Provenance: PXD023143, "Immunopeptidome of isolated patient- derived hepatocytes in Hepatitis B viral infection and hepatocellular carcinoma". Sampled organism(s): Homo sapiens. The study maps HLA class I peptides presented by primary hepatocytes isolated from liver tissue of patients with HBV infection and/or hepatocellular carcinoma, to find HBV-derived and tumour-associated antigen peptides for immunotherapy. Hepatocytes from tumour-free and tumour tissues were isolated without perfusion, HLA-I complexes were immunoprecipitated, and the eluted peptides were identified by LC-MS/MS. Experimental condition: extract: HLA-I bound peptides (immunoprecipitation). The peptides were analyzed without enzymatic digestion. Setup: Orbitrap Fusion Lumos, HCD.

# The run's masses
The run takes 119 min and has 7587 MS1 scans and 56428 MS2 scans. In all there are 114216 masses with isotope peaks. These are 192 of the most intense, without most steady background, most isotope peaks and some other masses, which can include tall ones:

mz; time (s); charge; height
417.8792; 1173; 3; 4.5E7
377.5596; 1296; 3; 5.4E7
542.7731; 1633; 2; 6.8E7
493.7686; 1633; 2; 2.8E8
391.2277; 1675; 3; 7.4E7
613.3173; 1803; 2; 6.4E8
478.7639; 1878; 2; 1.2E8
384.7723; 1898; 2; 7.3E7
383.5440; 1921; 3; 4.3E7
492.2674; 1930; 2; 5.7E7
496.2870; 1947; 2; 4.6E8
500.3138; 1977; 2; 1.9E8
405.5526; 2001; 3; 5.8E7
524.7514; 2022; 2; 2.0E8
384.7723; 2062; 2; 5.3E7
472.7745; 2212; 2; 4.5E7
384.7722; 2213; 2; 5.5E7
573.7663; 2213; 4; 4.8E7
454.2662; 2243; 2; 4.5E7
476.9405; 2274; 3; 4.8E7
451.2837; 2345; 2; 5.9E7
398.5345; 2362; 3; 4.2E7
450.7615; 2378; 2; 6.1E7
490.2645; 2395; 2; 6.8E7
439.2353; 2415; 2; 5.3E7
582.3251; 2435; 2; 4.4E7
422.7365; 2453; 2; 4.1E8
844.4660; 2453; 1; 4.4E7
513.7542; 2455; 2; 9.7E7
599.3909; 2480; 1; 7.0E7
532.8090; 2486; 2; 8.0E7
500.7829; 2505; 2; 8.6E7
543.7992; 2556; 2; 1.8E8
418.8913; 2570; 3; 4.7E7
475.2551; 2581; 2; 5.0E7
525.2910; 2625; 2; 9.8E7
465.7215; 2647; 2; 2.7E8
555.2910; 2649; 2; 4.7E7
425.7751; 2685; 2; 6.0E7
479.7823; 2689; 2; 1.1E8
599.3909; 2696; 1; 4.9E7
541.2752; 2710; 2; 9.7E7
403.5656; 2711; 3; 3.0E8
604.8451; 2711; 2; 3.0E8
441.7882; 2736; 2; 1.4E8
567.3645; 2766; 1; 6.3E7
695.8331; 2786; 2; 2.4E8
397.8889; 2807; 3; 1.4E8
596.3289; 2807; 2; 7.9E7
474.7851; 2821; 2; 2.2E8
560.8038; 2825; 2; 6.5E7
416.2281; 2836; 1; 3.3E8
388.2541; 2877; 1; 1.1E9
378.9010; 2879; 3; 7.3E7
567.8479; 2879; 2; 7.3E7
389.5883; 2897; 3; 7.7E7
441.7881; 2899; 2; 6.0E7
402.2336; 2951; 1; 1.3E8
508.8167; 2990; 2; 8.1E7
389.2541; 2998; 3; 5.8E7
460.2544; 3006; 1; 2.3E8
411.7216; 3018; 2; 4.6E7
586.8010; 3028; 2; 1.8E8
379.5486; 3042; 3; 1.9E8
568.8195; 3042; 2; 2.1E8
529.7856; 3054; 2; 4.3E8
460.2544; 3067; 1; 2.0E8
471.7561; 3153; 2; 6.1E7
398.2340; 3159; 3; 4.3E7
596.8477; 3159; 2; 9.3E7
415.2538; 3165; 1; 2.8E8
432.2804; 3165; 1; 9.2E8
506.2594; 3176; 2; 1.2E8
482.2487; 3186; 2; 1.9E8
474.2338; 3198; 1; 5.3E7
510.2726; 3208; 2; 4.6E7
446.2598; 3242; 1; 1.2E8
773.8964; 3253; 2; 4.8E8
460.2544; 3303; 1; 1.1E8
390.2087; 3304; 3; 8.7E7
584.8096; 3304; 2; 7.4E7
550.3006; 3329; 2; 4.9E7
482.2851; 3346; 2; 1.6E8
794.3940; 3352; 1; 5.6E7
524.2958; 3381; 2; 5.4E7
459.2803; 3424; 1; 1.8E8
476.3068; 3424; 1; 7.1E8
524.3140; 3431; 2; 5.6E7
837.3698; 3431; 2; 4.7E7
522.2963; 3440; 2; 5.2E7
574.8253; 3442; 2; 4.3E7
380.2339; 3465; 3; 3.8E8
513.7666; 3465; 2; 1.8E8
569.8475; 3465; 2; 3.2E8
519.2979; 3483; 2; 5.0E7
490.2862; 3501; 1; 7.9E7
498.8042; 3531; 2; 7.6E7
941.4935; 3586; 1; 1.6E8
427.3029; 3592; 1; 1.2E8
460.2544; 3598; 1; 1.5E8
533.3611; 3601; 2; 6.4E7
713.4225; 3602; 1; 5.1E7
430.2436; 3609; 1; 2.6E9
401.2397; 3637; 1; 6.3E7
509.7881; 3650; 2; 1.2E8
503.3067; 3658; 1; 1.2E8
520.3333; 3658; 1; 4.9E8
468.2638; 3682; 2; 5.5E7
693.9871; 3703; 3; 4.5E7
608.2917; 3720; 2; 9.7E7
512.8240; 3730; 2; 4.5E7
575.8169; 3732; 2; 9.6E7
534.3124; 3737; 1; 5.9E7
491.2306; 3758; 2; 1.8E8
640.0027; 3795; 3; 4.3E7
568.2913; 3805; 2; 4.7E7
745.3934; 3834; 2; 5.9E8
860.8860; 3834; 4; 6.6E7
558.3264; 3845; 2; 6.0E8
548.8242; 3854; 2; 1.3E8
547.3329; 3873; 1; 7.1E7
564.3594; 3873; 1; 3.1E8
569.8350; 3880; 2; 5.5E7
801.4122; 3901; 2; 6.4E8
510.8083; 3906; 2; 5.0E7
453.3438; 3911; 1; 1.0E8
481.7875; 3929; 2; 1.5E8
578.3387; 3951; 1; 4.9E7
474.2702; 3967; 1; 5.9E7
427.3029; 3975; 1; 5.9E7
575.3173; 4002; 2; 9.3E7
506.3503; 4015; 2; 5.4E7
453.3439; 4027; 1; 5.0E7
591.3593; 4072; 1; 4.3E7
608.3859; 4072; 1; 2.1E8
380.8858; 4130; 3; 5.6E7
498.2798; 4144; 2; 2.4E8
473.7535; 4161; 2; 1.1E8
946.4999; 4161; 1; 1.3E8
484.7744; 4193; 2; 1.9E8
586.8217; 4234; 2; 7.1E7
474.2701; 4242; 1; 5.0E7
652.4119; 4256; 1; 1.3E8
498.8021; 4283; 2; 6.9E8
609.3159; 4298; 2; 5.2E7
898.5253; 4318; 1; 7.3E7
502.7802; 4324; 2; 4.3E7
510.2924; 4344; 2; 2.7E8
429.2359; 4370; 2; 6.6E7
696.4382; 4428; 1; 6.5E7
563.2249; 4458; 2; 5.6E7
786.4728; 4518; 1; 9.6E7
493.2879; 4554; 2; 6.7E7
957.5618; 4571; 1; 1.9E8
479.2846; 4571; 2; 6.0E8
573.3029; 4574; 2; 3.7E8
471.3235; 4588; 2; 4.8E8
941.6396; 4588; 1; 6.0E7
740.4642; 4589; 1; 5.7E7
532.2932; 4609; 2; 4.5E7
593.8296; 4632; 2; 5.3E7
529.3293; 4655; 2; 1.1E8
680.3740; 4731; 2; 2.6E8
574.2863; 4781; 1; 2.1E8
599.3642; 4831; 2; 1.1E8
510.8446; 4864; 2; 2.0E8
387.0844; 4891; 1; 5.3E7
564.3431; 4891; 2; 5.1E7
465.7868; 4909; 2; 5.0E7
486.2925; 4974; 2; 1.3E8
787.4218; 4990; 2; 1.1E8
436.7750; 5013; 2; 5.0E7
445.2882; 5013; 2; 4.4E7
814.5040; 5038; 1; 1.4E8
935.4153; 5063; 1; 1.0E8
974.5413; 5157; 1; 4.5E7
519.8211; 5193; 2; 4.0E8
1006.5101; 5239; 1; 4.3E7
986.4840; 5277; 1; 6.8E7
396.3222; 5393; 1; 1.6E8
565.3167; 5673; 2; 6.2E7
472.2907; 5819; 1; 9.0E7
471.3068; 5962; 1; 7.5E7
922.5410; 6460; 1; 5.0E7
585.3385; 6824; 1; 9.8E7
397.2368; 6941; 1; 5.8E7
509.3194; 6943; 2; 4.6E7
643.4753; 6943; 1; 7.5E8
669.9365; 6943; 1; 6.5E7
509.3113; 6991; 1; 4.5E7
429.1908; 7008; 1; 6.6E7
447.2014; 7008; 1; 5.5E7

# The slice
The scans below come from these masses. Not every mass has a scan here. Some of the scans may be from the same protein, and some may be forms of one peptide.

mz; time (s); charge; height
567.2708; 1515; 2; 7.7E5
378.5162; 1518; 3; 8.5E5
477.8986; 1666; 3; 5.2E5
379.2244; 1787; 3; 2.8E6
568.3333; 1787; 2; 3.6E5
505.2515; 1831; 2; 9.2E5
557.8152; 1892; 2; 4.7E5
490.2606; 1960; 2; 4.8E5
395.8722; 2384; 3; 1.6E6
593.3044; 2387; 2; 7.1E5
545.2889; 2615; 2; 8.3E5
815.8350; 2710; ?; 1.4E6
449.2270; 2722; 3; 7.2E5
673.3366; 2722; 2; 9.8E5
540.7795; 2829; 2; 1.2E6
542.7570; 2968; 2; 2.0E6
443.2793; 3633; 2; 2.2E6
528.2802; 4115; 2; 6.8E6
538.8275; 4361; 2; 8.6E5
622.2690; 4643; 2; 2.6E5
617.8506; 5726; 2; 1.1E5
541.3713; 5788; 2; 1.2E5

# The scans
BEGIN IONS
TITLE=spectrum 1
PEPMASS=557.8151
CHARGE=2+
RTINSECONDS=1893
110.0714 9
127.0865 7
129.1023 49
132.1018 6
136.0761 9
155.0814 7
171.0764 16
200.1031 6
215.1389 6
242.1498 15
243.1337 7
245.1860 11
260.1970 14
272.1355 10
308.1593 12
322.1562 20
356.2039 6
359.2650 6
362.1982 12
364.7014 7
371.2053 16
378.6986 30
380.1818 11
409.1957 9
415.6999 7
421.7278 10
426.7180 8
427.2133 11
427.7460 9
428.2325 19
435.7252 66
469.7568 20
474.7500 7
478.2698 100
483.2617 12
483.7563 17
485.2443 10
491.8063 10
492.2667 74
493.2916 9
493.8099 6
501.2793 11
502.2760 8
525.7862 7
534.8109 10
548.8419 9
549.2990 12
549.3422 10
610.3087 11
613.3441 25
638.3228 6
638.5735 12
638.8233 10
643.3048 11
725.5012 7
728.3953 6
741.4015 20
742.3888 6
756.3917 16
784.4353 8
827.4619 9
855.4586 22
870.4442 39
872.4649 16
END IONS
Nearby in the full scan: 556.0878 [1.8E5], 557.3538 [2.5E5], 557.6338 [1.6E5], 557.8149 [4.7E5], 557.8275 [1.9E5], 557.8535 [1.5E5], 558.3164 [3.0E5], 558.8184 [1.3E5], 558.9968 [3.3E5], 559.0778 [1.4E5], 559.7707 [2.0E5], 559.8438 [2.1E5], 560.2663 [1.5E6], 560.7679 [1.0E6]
Assignment: AQREKQEIL, 99%
From: Integrator complex subunit 1 (INTS1, Q8N201)
Assignments: 132.1018 y_1+, 200.1031 b_2+, 245.1860 y_2+, 356.2039 b_3+, 362.1982 b_6-H2O++, 371.2053 b_6++, 426.7180 b_7-H2O++, 427.2133 b_7-NH3++, 435.7252 b_7++, 483.2617 b_8-H2O++, 483.7563 b_8-NH3++, 485.2443 b_4+, 492.2667 b_8++, 549.2990 precursor-NH3++, 613.3441 b_5+, 741.4015 b_6+, 870.4442 b_7+

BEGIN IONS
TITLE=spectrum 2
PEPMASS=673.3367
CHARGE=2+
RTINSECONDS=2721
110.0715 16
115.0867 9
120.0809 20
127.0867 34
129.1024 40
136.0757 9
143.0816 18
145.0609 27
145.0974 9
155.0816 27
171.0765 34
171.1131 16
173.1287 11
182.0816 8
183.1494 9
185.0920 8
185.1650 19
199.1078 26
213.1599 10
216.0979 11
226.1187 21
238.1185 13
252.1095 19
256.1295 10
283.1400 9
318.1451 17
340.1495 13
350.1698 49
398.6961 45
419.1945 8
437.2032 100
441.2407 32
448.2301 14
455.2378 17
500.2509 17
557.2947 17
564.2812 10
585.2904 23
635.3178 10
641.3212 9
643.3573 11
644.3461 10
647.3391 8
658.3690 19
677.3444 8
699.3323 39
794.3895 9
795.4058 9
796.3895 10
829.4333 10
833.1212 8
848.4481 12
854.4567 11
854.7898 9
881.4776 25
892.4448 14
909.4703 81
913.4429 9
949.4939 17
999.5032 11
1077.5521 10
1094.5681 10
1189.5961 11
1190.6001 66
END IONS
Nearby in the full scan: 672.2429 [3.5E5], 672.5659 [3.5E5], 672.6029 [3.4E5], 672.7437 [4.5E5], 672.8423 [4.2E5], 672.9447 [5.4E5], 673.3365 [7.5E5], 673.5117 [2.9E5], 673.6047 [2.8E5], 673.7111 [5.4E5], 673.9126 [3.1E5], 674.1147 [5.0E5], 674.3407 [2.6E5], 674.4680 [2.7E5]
Assignment: HNPHVNPLPTGY, 99%
From: Cytochrome c oxidase subunit 6A1, mitochondrial (COX6A1, P12074)
Assignments: 110.0715 imm. H, 136.0757 imm. Y, 171.1131 int PT-CO, 182.0816 y_1+, 199.1078 int PT, 238.1185 int PTG-H2O, 252.1095 b_2+, 256.1295 int PTG, 340.1495 y_3+, 350.1698 b_6++, 398.6961 b_7++, 419.1945 y_4-H2O+, 437.2032 y_4+, 448.2301 int NPHV, 455.2378 b_8++, 557.2947 a_5+, 585.2904 b_5+, 647.3391 y_6+, 658.3690 int PHVNPL, 699.3323 b_6+, 796.3895 b_7+, 881.4776 a_8+, 892.4448 b_8-NH3+, 909.4703 b_8+, 1094.5681 y_10+, 1190.6001 y_11-H2O+

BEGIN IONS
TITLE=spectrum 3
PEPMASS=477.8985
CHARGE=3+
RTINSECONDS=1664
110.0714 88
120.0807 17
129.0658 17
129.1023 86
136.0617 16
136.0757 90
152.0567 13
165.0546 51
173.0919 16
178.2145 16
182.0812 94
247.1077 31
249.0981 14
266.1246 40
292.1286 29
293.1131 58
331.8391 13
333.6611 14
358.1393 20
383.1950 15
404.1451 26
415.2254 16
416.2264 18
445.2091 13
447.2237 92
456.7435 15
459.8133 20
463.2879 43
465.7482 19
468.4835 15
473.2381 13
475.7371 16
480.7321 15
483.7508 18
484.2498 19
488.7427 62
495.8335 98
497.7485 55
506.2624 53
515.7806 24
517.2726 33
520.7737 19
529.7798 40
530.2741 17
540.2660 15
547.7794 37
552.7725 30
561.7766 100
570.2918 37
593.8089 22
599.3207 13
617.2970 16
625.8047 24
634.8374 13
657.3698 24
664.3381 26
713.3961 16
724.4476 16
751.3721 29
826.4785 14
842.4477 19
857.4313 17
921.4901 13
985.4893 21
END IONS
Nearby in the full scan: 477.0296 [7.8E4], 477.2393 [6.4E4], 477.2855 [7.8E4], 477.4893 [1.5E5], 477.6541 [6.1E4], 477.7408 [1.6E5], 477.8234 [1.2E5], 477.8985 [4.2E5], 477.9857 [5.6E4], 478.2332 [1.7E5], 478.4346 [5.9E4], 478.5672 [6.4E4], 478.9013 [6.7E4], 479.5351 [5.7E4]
Assignment: HQM[+15.9949]PRVQTQQY, 99%
From: Protein transport protein Sec31A (SEC31A, O94979)
Assignments: 110.0714 imm. H, 136.0757 imm. Y, 182.0812 y_1+, 249.0981 b_2-NH3+, 266.1246 b_2+, 292.1286 y_2-H2O+, 293.1131 y_2-NH3+, 333.6611 b_5++, 383.1950 b_6++, 447.2237 b_7++, 488.7427 b_8-H2O++, 497.7485 b_8++, 552.7725 b_9-H2O++, 561.7766 b_9++, 617.2970 b_10-NH3++, 625.8047 b_10++

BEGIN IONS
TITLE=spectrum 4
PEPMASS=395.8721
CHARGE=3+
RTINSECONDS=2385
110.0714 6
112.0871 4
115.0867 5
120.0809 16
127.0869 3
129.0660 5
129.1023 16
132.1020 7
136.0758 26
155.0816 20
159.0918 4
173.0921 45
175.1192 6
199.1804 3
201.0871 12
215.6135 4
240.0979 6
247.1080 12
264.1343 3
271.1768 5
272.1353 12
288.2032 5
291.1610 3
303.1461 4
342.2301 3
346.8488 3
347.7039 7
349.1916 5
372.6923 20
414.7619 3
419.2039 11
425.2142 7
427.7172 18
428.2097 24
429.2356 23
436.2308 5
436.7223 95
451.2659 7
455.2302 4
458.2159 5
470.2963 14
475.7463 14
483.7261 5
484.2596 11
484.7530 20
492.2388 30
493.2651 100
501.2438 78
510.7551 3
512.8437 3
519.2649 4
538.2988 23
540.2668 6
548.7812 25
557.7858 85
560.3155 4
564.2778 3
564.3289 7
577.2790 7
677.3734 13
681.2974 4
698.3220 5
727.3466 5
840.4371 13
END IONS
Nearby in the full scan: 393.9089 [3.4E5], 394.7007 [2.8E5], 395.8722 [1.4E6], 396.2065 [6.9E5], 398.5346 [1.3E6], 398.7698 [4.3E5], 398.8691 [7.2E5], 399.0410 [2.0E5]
Assignment: AEQYRSYRL, 99%
From: Histone acetyltransferase type B catalytic subunit (HAT1, O14929)
Assignments: 112.0871 imm. R-NH3, 132.1020 y_1+, 136.0758 imm. Y, 173.0921 a_2+, 201.0871 b_2+, 271.1768 y_2-NH3+, 288.2032 y_2+, 347.7039 y_5++, 429.2356 y_6++, 451.2659 y_3+, 484.2596 y_7-H2O++, 484.7530 y_7-NH3++, 493.2651 y_7++, 538.2988 y_4+, 548.7812 y_8-H2O++, 557.7858 y_8++, 677.3734 y_5-NH3+, 840.4371 y_6-NH3+

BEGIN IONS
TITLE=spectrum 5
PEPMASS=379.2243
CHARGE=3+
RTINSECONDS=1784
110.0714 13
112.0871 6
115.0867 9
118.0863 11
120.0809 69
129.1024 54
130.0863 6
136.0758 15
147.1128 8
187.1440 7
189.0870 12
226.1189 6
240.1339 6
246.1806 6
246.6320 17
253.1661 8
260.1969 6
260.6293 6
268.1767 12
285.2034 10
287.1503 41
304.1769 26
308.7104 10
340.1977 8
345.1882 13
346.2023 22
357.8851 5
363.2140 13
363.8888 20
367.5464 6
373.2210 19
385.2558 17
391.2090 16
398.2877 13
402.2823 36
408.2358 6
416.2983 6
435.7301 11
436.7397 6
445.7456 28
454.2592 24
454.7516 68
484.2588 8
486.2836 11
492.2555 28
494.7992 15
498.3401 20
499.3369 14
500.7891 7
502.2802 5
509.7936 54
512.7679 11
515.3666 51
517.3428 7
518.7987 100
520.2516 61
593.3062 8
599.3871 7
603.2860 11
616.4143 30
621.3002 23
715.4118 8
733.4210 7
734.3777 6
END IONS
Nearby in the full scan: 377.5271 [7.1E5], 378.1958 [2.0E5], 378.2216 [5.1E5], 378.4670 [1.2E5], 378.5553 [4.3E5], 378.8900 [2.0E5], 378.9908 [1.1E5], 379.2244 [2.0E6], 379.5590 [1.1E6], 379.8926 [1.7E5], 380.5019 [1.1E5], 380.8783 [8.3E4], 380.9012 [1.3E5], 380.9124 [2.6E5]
Assignment: FRSETLRKV, 99%
From: Sulfotransferase 2A1 (SULT2A1, Q06520)
Assignments: 112.0871 imm. R-NH3, 118.0863 y_1+, 120.0809 imm. F, 246.1806 y_2+, 260.6293 b_4++, 285.2034 int RK, 287.1503 b_2-NH3+, 304.1769 b_2+, 308.7104 y_5++, 363.2140 a_3+, 373.2210 precursor-H2O+++, 385.2558 y_3-NH3+, 391.2090 b_3+, 398.2877 int LRK, 402.2823 y_3+, 408.2358 y_7-NH3++, 436.7397 b_7-H2O++, 445.7456 b_7++, 486.2836 y_8-NH3++, 492.2555 a_4+, 494.7992 y_8++, 498.3401 y_4-NH3+, 499.3369 int TLRK, 500.7891 b_8-H2O++, 509.7936 b_8++, 515.3666 y_4+, 520.2516 b_4+, 593.3062 a_5+, 599.3871 y_5-NH3+, 603.2860 b_5-H2O+, 616.4143 y_5+, 621.3002 b_5+, 734.3777 b_6+

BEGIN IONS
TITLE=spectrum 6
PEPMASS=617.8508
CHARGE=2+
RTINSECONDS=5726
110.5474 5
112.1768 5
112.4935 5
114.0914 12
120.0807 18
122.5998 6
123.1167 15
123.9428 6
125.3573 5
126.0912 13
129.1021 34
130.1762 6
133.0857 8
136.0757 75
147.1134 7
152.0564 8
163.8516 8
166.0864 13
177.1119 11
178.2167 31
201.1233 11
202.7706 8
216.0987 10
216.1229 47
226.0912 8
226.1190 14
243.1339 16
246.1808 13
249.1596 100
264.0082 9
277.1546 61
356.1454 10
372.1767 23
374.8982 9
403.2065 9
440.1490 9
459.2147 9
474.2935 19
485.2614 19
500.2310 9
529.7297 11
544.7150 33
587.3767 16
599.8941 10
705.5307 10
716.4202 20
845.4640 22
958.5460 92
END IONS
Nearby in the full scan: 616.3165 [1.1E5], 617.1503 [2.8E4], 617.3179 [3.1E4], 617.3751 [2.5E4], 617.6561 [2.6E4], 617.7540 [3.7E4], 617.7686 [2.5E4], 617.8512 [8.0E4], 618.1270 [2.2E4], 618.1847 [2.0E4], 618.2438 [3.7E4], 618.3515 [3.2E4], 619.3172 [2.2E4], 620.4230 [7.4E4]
Assignment: YLLEEILDKV, 99%
From: PHD finger protein 11 (PHF11, Q9UIL8)
Assignments: 136.0757 imm. Y, 243.1339 int LE, 246.1808 y_2+, 249.1596 a_2+, 277.1546 b_2+, 372.1767 int LEE, 474.2935 y_4+, 485.2614 int LLEE, 587.3767 y_5+, 716.4202 y_6+, 845.4640 y_7+, 958.5460 y_8+

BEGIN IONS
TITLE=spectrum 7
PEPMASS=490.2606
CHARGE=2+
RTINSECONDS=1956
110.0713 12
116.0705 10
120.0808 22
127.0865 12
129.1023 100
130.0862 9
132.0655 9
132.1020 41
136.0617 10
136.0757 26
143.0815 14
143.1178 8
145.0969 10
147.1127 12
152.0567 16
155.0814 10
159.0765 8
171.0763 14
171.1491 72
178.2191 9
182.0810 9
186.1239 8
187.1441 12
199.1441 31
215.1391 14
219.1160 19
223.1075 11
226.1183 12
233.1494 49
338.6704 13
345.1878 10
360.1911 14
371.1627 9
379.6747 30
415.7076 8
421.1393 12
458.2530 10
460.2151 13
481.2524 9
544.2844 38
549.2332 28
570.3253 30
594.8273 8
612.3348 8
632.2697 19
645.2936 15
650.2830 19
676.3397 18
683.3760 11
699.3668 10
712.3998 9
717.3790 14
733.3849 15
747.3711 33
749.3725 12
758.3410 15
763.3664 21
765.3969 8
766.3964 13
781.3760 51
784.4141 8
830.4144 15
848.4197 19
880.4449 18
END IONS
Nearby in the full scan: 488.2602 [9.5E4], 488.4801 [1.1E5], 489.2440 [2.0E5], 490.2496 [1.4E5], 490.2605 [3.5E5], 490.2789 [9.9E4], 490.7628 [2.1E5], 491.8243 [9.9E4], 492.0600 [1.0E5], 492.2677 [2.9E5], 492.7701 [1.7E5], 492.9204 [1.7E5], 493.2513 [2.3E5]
Assignment: VVKSM[+15.9949]DATL, 85%
From: Charged multivesicular body protein 1b (CHMP1B, Q7LBR1)
Assignments: 132.1020 y_1+, 171.1491 a_2+, 199.1441 b_2+, 215.1391 y_2-H2O+, 233.1494 y_2+, 338.6704 b_6++, 415.7076 b_8-H2O++, 421.1393 int SM[+15.9949]DA, 481.2524 precursor-H2O++, 544.2844 b_5-NH3+, 612.3348 b_6-CH4SO+, 676.3397 b_6+, 683.3760 b_7-CH4SO+, 717.3790 y_7-CH4SO+, 747.3711 b_7+, 763.3664 y_7-H2O+, 781.3760 y_7+, 830.4144 b_8-H2O+, 848.4197 b_8+, 880.4449 y_8+

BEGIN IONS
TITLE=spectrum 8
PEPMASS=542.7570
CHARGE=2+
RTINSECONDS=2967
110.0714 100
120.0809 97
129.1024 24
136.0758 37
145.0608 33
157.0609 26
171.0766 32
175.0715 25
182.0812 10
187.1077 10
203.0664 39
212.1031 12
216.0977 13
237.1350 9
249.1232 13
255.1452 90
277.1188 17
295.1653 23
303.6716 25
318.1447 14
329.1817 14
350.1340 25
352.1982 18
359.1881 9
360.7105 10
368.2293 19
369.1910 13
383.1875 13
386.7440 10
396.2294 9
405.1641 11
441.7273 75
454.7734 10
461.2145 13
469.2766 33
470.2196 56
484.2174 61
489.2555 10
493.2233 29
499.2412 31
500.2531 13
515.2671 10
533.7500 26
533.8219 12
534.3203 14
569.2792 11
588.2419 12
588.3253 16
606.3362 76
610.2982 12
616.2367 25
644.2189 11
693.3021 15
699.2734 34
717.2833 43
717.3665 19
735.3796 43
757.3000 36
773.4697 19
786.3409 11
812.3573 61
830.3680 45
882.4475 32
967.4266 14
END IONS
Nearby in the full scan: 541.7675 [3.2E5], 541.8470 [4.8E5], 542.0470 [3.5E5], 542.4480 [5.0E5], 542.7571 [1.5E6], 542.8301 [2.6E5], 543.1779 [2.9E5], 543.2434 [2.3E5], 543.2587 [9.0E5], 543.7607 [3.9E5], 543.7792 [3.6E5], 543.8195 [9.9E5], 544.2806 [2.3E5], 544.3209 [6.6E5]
Assignment: SDFEHTIHV, 99%
From: Serine/threonine-protein kinase PAK 1 (PAK1, Q13153) (or a close relative)
Assignments: 110.0714 imm. H, 120.0809 imm. F, 175.0715 a_2+, 203.0664 b_2+, 237.1350 y_2-H2O+, 249.1232 int FE-CO, 255.1452 y_2+, 277.1188 int FE, 303.6716 y_5++, 350.1340 b_3+, 352.1982 int HTI, 359.1881 y_6-H2O++, 368.2293 y_3+, 441.7273 y_7++, 469.2766 y_4+, 484.2174 b_8++, 489.2555 int HTIH, 499.2412 y_8++, 533.7500 precursor-H2O++, 588.2419 a_5+, 588.3253 y_5-H2O+, 606.3362 y_5+, 616.2367 b_5+, 699.2734 b_6-H2O+, 717.2833 b_6+, 717.3665 y_6-H2O+, 735.3796 y_6+, 812.3573 b_7-H2O+, 830.3680 b_7+, 882.4475 y_7+, 967.4266 b_8+

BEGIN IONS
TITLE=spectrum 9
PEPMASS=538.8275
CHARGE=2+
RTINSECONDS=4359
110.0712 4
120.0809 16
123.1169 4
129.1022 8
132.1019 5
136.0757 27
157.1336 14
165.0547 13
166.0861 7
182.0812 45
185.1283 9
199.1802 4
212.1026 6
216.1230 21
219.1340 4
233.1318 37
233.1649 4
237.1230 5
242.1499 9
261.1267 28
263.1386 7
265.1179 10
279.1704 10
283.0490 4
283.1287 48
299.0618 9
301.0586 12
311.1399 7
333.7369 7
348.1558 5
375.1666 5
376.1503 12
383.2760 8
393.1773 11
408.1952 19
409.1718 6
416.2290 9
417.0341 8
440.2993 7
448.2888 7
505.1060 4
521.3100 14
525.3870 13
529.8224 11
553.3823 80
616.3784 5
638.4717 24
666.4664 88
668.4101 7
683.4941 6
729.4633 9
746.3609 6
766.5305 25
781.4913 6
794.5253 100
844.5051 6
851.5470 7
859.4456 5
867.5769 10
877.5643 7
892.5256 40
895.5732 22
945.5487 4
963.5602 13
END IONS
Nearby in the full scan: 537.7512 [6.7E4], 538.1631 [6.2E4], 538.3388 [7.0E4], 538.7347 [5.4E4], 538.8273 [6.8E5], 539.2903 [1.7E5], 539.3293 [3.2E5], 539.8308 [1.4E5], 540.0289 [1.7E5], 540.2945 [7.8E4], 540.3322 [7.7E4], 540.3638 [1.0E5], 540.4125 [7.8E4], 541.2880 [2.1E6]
Assignment: RILGLLQTY, 99%
From: Non-structural maintenance of chromosomes element 4 homolog A (NSMCE4A, Q9NXX6) (or a close relative)
Assignments: 136.0757 imm. Y, 182.0812 y_1+, 242.1499 int LQ, 265.1179 y_2-H2O+, 283.1287 y_2+, 333.7369 b_6++, 383.2760 b_3+, 393.1773 y_3-H2O+, 440.2993 b_4+, 448.2888 b_8++, 525.3870 a_5+, 529.8224 precursor-H2O++, 553.3823 b_5+, 638.4717 a_6+, 666.4664 b_6+, 766.5305 a_7+, 794.5253 b_7+, 867.5769 a_8+, 877.5643 b_8-H2O+, 895.5732 b_8+

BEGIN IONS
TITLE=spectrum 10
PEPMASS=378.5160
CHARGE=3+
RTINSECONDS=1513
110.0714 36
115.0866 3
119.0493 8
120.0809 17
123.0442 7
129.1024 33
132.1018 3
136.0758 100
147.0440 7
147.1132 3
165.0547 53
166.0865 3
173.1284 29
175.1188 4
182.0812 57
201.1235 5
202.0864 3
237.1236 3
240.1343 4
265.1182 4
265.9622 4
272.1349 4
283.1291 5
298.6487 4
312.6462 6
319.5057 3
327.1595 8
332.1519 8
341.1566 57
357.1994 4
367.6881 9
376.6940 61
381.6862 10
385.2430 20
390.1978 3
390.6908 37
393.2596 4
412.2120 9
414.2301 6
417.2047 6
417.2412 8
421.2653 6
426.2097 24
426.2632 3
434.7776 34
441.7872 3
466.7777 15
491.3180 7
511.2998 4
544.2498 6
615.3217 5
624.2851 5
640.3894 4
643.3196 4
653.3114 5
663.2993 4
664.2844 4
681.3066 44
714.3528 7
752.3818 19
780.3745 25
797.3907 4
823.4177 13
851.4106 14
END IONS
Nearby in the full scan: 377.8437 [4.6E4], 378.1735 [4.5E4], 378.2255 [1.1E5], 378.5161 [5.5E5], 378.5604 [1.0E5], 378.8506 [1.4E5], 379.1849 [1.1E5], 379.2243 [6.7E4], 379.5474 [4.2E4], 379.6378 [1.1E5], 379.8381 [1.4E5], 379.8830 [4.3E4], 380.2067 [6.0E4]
Assignment: HSRNEGVATY, 99%
From: Catenin beta-1 (CTNNB1, P35222)
Assignments: 110.0714 imm. H, 136.0758 imm. Y, 182.0812 y_1+, 265.1182 y_2-H2O+, 283.1291 y_2+, 312.6462 b_5++, 332.1519 b_6-H2O++, 341.1566 b_6++, 381.6862 b_7-H2O++, 390.6908 b_7++, 417.2047 b_8-H2O++, 426.2097 b_8++, 624.2851 b_5+, 653.3114 a_6+, 663.2993 b_6-H2O+, 664.2844 b_6-NH3+, 681.3066 b_6+, 752.3818 a_7+, 780.3745 b_7+, 823.4177 a_8+, 851.4106 b_8+

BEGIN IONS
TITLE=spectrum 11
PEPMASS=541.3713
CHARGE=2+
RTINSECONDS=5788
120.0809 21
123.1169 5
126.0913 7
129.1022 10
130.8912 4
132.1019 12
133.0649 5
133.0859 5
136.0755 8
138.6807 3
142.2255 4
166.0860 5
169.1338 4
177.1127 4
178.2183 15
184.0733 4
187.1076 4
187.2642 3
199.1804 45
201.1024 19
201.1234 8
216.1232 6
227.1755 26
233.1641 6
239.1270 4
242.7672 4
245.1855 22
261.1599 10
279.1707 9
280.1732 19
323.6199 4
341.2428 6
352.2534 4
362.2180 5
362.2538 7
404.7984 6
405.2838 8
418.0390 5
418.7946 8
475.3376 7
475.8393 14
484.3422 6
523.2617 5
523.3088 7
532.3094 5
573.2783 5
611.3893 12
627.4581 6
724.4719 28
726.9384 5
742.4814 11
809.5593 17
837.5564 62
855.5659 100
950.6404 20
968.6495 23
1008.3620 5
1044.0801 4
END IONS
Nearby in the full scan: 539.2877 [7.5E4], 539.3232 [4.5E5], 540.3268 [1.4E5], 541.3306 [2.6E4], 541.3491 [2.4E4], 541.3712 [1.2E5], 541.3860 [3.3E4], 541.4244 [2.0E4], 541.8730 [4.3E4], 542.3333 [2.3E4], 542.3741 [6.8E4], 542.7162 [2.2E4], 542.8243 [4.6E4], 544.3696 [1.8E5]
Assignment: LLIDLIRLL, 60% or ILRVIEILI, 25% or ILKQLQIIL, 10%
From: Polynucleotide 5'-hydroxyl-kinase NOL9 (NOL9, Q5SY16), if the peptide is right
Assignments, taking the likeliest candidate: 132.1019 y_1+, 199.1804 a_2+, 227.1755 b_2+, 245.1855 y_2+, 627.4581 y_5+, 724.4719 y_6-H2O+, 742.4814 y_6+, 809.5593 a_7+, 837.5564 b_7+, 855.5659 y_7+, 950.6404 b_8+, 968.6495 y_8+

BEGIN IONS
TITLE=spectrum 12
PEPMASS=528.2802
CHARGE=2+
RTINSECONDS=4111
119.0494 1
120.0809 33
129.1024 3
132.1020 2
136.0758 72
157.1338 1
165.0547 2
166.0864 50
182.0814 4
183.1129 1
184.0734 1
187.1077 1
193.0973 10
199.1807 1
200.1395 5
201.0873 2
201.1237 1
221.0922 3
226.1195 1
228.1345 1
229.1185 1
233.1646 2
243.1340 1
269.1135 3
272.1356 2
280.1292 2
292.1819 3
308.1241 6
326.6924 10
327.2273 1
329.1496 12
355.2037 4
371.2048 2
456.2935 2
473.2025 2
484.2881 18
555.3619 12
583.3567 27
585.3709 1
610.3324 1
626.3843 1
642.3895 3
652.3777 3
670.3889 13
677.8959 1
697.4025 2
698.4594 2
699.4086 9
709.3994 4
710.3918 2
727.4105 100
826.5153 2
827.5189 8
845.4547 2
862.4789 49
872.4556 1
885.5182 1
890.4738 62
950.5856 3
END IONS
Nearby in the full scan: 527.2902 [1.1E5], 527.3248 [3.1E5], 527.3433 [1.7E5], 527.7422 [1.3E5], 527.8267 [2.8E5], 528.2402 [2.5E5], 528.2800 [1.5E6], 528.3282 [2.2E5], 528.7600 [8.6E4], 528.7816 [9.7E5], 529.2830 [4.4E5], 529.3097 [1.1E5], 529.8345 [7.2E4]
Assignment: RDVLVSGYF, 99%
From: Sulfotransferase 2A1 (SULT2A1, Q06520)
Assignments: 120.0809 imm. F, 136.0758 imm. Y, 166.0864 y_1+, 187.1077 int VS, 193.0973 int GY-CO, 221.0922 int GY, 272.1356 b_2+, 292.1819 b_5++, 308.1241 int SGY, 326.6924 b_6-H2O++, 329.1496 y_2+, 355.2037 b_7-H2O++, 371.2048 b_3+, 456.2935 a_4+, 473.2025 y_4+, 484.2881 b_4+, 555.3619 a_5+, 583.3567 b_5+, 642.3895 a_6+, 652.3777 b_6-H2O+, 670.3889 b_6+, 709.3994 b_7-H2O+, 727.4105 b_7+, 862.4789 a_8+, 872.4556 b_8-H2O+, 890.4738 b_8+

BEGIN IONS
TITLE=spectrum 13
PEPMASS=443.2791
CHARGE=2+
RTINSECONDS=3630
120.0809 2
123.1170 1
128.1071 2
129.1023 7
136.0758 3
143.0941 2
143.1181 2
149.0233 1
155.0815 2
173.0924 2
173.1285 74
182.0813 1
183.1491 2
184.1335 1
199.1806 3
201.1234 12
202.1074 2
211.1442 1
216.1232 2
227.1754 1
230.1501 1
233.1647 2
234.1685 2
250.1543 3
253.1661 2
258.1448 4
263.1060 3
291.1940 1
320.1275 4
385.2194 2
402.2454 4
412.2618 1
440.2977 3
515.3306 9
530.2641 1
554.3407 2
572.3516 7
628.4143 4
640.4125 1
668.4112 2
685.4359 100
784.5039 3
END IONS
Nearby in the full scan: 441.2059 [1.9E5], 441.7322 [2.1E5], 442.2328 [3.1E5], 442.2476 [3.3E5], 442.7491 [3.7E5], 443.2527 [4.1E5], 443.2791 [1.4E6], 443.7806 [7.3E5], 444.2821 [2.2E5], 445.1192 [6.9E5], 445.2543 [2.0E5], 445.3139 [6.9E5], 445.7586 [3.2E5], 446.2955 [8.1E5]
Assignment: TVGLIRNL, 98%
From: Catenin beta-1 (CTNNB1, P35222)
Assignments: 173.1285 a_2+, 199.1806 int LI-CO, 201.1234 b_2+, 227.1754 int LI, 230.1501 a_3+, 258.1448 b_3+, 385.2194 y_3-NH3+, 402.2454 y_3+, 440.2977 int GLIR, 515.3306 y_4+, 628.4143 y_5+, 640.4125 b_6+, 668.4112 y_6-NH3+, 685.4359 y_6+, 784.5039 y_7+

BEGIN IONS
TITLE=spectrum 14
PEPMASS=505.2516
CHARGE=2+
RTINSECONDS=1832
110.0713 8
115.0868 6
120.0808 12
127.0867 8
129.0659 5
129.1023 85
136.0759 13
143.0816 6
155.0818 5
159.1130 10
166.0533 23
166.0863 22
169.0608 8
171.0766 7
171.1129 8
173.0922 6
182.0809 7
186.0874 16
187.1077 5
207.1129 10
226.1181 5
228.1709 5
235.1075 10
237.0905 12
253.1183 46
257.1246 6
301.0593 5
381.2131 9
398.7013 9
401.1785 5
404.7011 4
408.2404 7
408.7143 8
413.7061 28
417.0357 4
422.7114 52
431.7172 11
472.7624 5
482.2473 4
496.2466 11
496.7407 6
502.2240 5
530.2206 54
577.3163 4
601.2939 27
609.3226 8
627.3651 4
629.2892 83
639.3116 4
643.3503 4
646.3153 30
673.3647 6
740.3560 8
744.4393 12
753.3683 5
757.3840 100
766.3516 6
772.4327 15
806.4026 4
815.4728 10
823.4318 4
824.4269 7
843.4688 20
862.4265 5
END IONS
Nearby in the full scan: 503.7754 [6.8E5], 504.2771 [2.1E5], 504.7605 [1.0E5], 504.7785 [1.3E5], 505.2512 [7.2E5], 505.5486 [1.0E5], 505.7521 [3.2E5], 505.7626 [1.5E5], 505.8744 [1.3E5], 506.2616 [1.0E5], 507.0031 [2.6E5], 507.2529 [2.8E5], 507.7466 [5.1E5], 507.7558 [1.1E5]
Assignment: RDEEVKSF, 99%
From: Ethanolamine kinase 1 (ETNK1, Q9HBU6)
Assignments: 120.0808 imm. F, 166.0863 y_1+, 228.1709 int VK, 235.1075 y_2-H2O+, 253.1183 y_2+, 381.2131 y_3+, 401.1785 b_3+, 413.7061 b_7-H2O++, 422.7114 b_7++, 496.2466 precursor-H2O++, 496.7407 precursor-NH3++, 502.2240 a_4+, 530.2206 b_4+, 601.2939 a_5+, 609.3226 y_5+, 629.2892 b_5+, 740.3560 b_6-NH3+, 757.3840 b_6+

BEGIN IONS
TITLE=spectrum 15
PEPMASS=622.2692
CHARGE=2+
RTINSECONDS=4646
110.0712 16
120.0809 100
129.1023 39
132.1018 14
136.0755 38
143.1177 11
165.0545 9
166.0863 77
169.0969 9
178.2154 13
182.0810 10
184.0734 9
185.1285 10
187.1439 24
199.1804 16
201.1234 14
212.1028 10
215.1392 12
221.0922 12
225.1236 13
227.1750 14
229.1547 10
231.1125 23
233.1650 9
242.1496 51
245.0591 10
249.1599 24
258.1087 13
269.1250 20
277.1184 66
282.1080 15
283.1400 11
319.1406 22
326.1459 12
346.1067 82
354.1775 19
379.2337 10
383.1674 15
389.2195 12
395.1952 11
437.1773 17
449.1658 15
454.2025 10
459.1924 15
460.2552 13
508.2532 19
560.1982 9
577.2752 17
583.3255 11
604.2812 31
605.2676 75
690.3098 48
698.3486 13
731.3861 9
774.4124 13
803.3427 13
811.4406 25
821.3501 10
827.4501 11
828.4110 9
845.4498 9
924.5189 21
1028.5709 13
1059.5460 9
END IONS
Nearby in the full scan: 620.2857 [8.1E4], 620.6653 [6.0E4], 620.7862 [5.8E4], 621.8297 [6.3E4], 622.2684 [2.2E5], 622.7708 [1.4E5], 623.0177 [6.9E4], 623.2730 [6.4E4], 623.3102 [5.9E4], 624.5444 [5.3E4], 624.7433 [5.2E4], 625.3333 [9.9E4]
Assignment: IQFADDMQEF, 99%
From: S-adenosylhomocysteine hydrolase-like protein 1 (AHCYL1, O43865)
Assignments: 120.0809 imm. F, 166.0863 y_1+, 225.1236 b_2-NH3+, 242.1496 b_2+, 277.1184 y_2-H2O+, 389.2195 b_3+, 449.1658 int FADD, 460.2552 b_4+, 690.3098 b_6+, 803.3427 b_7-H2O+, 821.3501 b_7+

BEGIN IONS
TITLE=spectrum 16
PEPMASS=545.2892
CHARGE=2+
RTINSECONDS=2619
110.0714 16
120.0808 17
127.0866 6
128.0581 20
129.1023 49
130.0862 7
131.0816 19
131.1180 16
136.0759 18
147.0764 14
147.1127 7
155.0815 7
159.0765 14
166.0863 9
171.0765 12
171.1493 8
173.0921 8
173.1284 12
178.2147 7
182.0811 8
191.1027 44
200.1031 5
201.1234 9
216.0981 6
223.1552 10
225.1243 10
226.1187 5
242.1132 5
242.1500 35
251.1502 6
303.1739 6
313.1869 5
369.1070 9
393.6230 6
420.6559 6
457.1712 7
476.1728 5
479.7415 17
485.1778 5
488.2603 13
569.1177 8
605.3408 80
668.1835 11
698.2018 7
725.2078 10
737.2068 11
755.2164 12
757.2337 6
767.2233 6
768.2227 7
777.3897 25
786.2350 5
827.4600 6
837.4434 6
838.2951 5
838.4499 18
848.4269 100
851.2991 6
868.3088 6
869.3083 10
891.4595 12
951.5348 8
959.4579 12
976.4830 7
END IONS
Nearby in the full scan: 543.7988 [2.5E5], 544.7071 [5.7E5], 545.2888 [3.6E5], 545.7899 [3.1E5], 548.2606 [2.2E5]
Assignment: IQAGDPVARY, 99%
From: DNA-directed RNA polymerases I, II, and III subunit RPABC1 (POLR2E, P19388)
Assignments: 136.0759 imm. Y, 182.0811 y_1+, 225.1243 b_2-NH3+, 242.1500 b_2+, 303.1739 y_5++, 313.1869 b_3+, 479.7415 y_9-H2O++, 605.3408 y_5+, 777.3897 y_7+, 848.4269 y_8+, 959.4579 y_9-NH3+, 976.4830 y_9+

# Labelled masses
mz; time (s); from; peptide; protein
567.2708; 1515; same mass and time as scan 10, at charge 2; HSRNEGVATY; CTNNB1
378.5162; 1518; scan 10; HSRNEGVATY; CTNNB1
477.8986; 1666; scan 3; HQM[+15.9949]PRVQTQQY; SEC31A
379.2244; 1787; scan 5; FRSETLRKV; SULT2A1
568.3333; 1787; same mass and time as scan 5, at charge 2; FRSETLRKV; SULT2A1
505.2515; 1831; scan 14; RDEEVKSF; ETNK1
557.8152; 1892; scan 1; AQREKQEIL; INTS1
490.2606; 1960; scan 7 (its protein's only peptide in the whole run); VVKSM[+15.9949]DATL; CHMP1B (rests on one peptide)
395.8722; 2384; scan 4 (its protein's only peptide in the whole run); AEQYRSYRL; HAT1 (rests on one peptide)
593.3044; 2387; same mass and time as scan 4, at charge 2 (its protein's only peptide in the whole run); AEQYRSYRL; HAT1 (rests on one peptide)
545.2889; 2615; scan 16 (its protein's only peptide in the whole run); IQAGDPVARY; POLR2E (rests on one peptide)
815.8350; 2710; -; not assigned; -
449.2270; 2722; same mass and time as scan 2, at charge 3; HNPHVNPLPTGY; COX6A1
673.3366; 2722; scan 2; HNPHVNPLPTGY; COX6A1
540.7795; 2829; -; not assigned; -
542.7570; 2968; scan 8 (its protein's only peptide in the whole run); SDFEHTIHV; PAK1 (or a close relative) (rests on one peptide)
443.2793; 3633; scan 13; TVGLIRNL; CTNNB1
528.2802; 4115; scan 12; RDVLVSGYF; SULT2A1
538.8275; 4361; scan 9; RILGLLQTY; NSMCE4A (or a close relative)
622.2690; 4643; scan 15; IQFADDMQEF; AHCYL1
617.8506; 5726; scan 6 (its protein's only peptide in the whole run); YLLEEILDKV; PHF11 (rests on one peptide)
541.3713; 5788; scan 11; LLIDLIRLL (uncertain); NOL9, if the peptide is right

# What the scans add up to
- Scans 5 and 12: 2 peptides of Sulfotransferase 2A1 (SULT2A1, Q06520). These scans cover residues 18-26 and 124-132 of its 285 residues.
- Scans 10 and 13: 2 peptides of Catenin beta-1 (CTNNB1, P35222). These scans cover residues 510-517 and 645-654 of its 781 residues.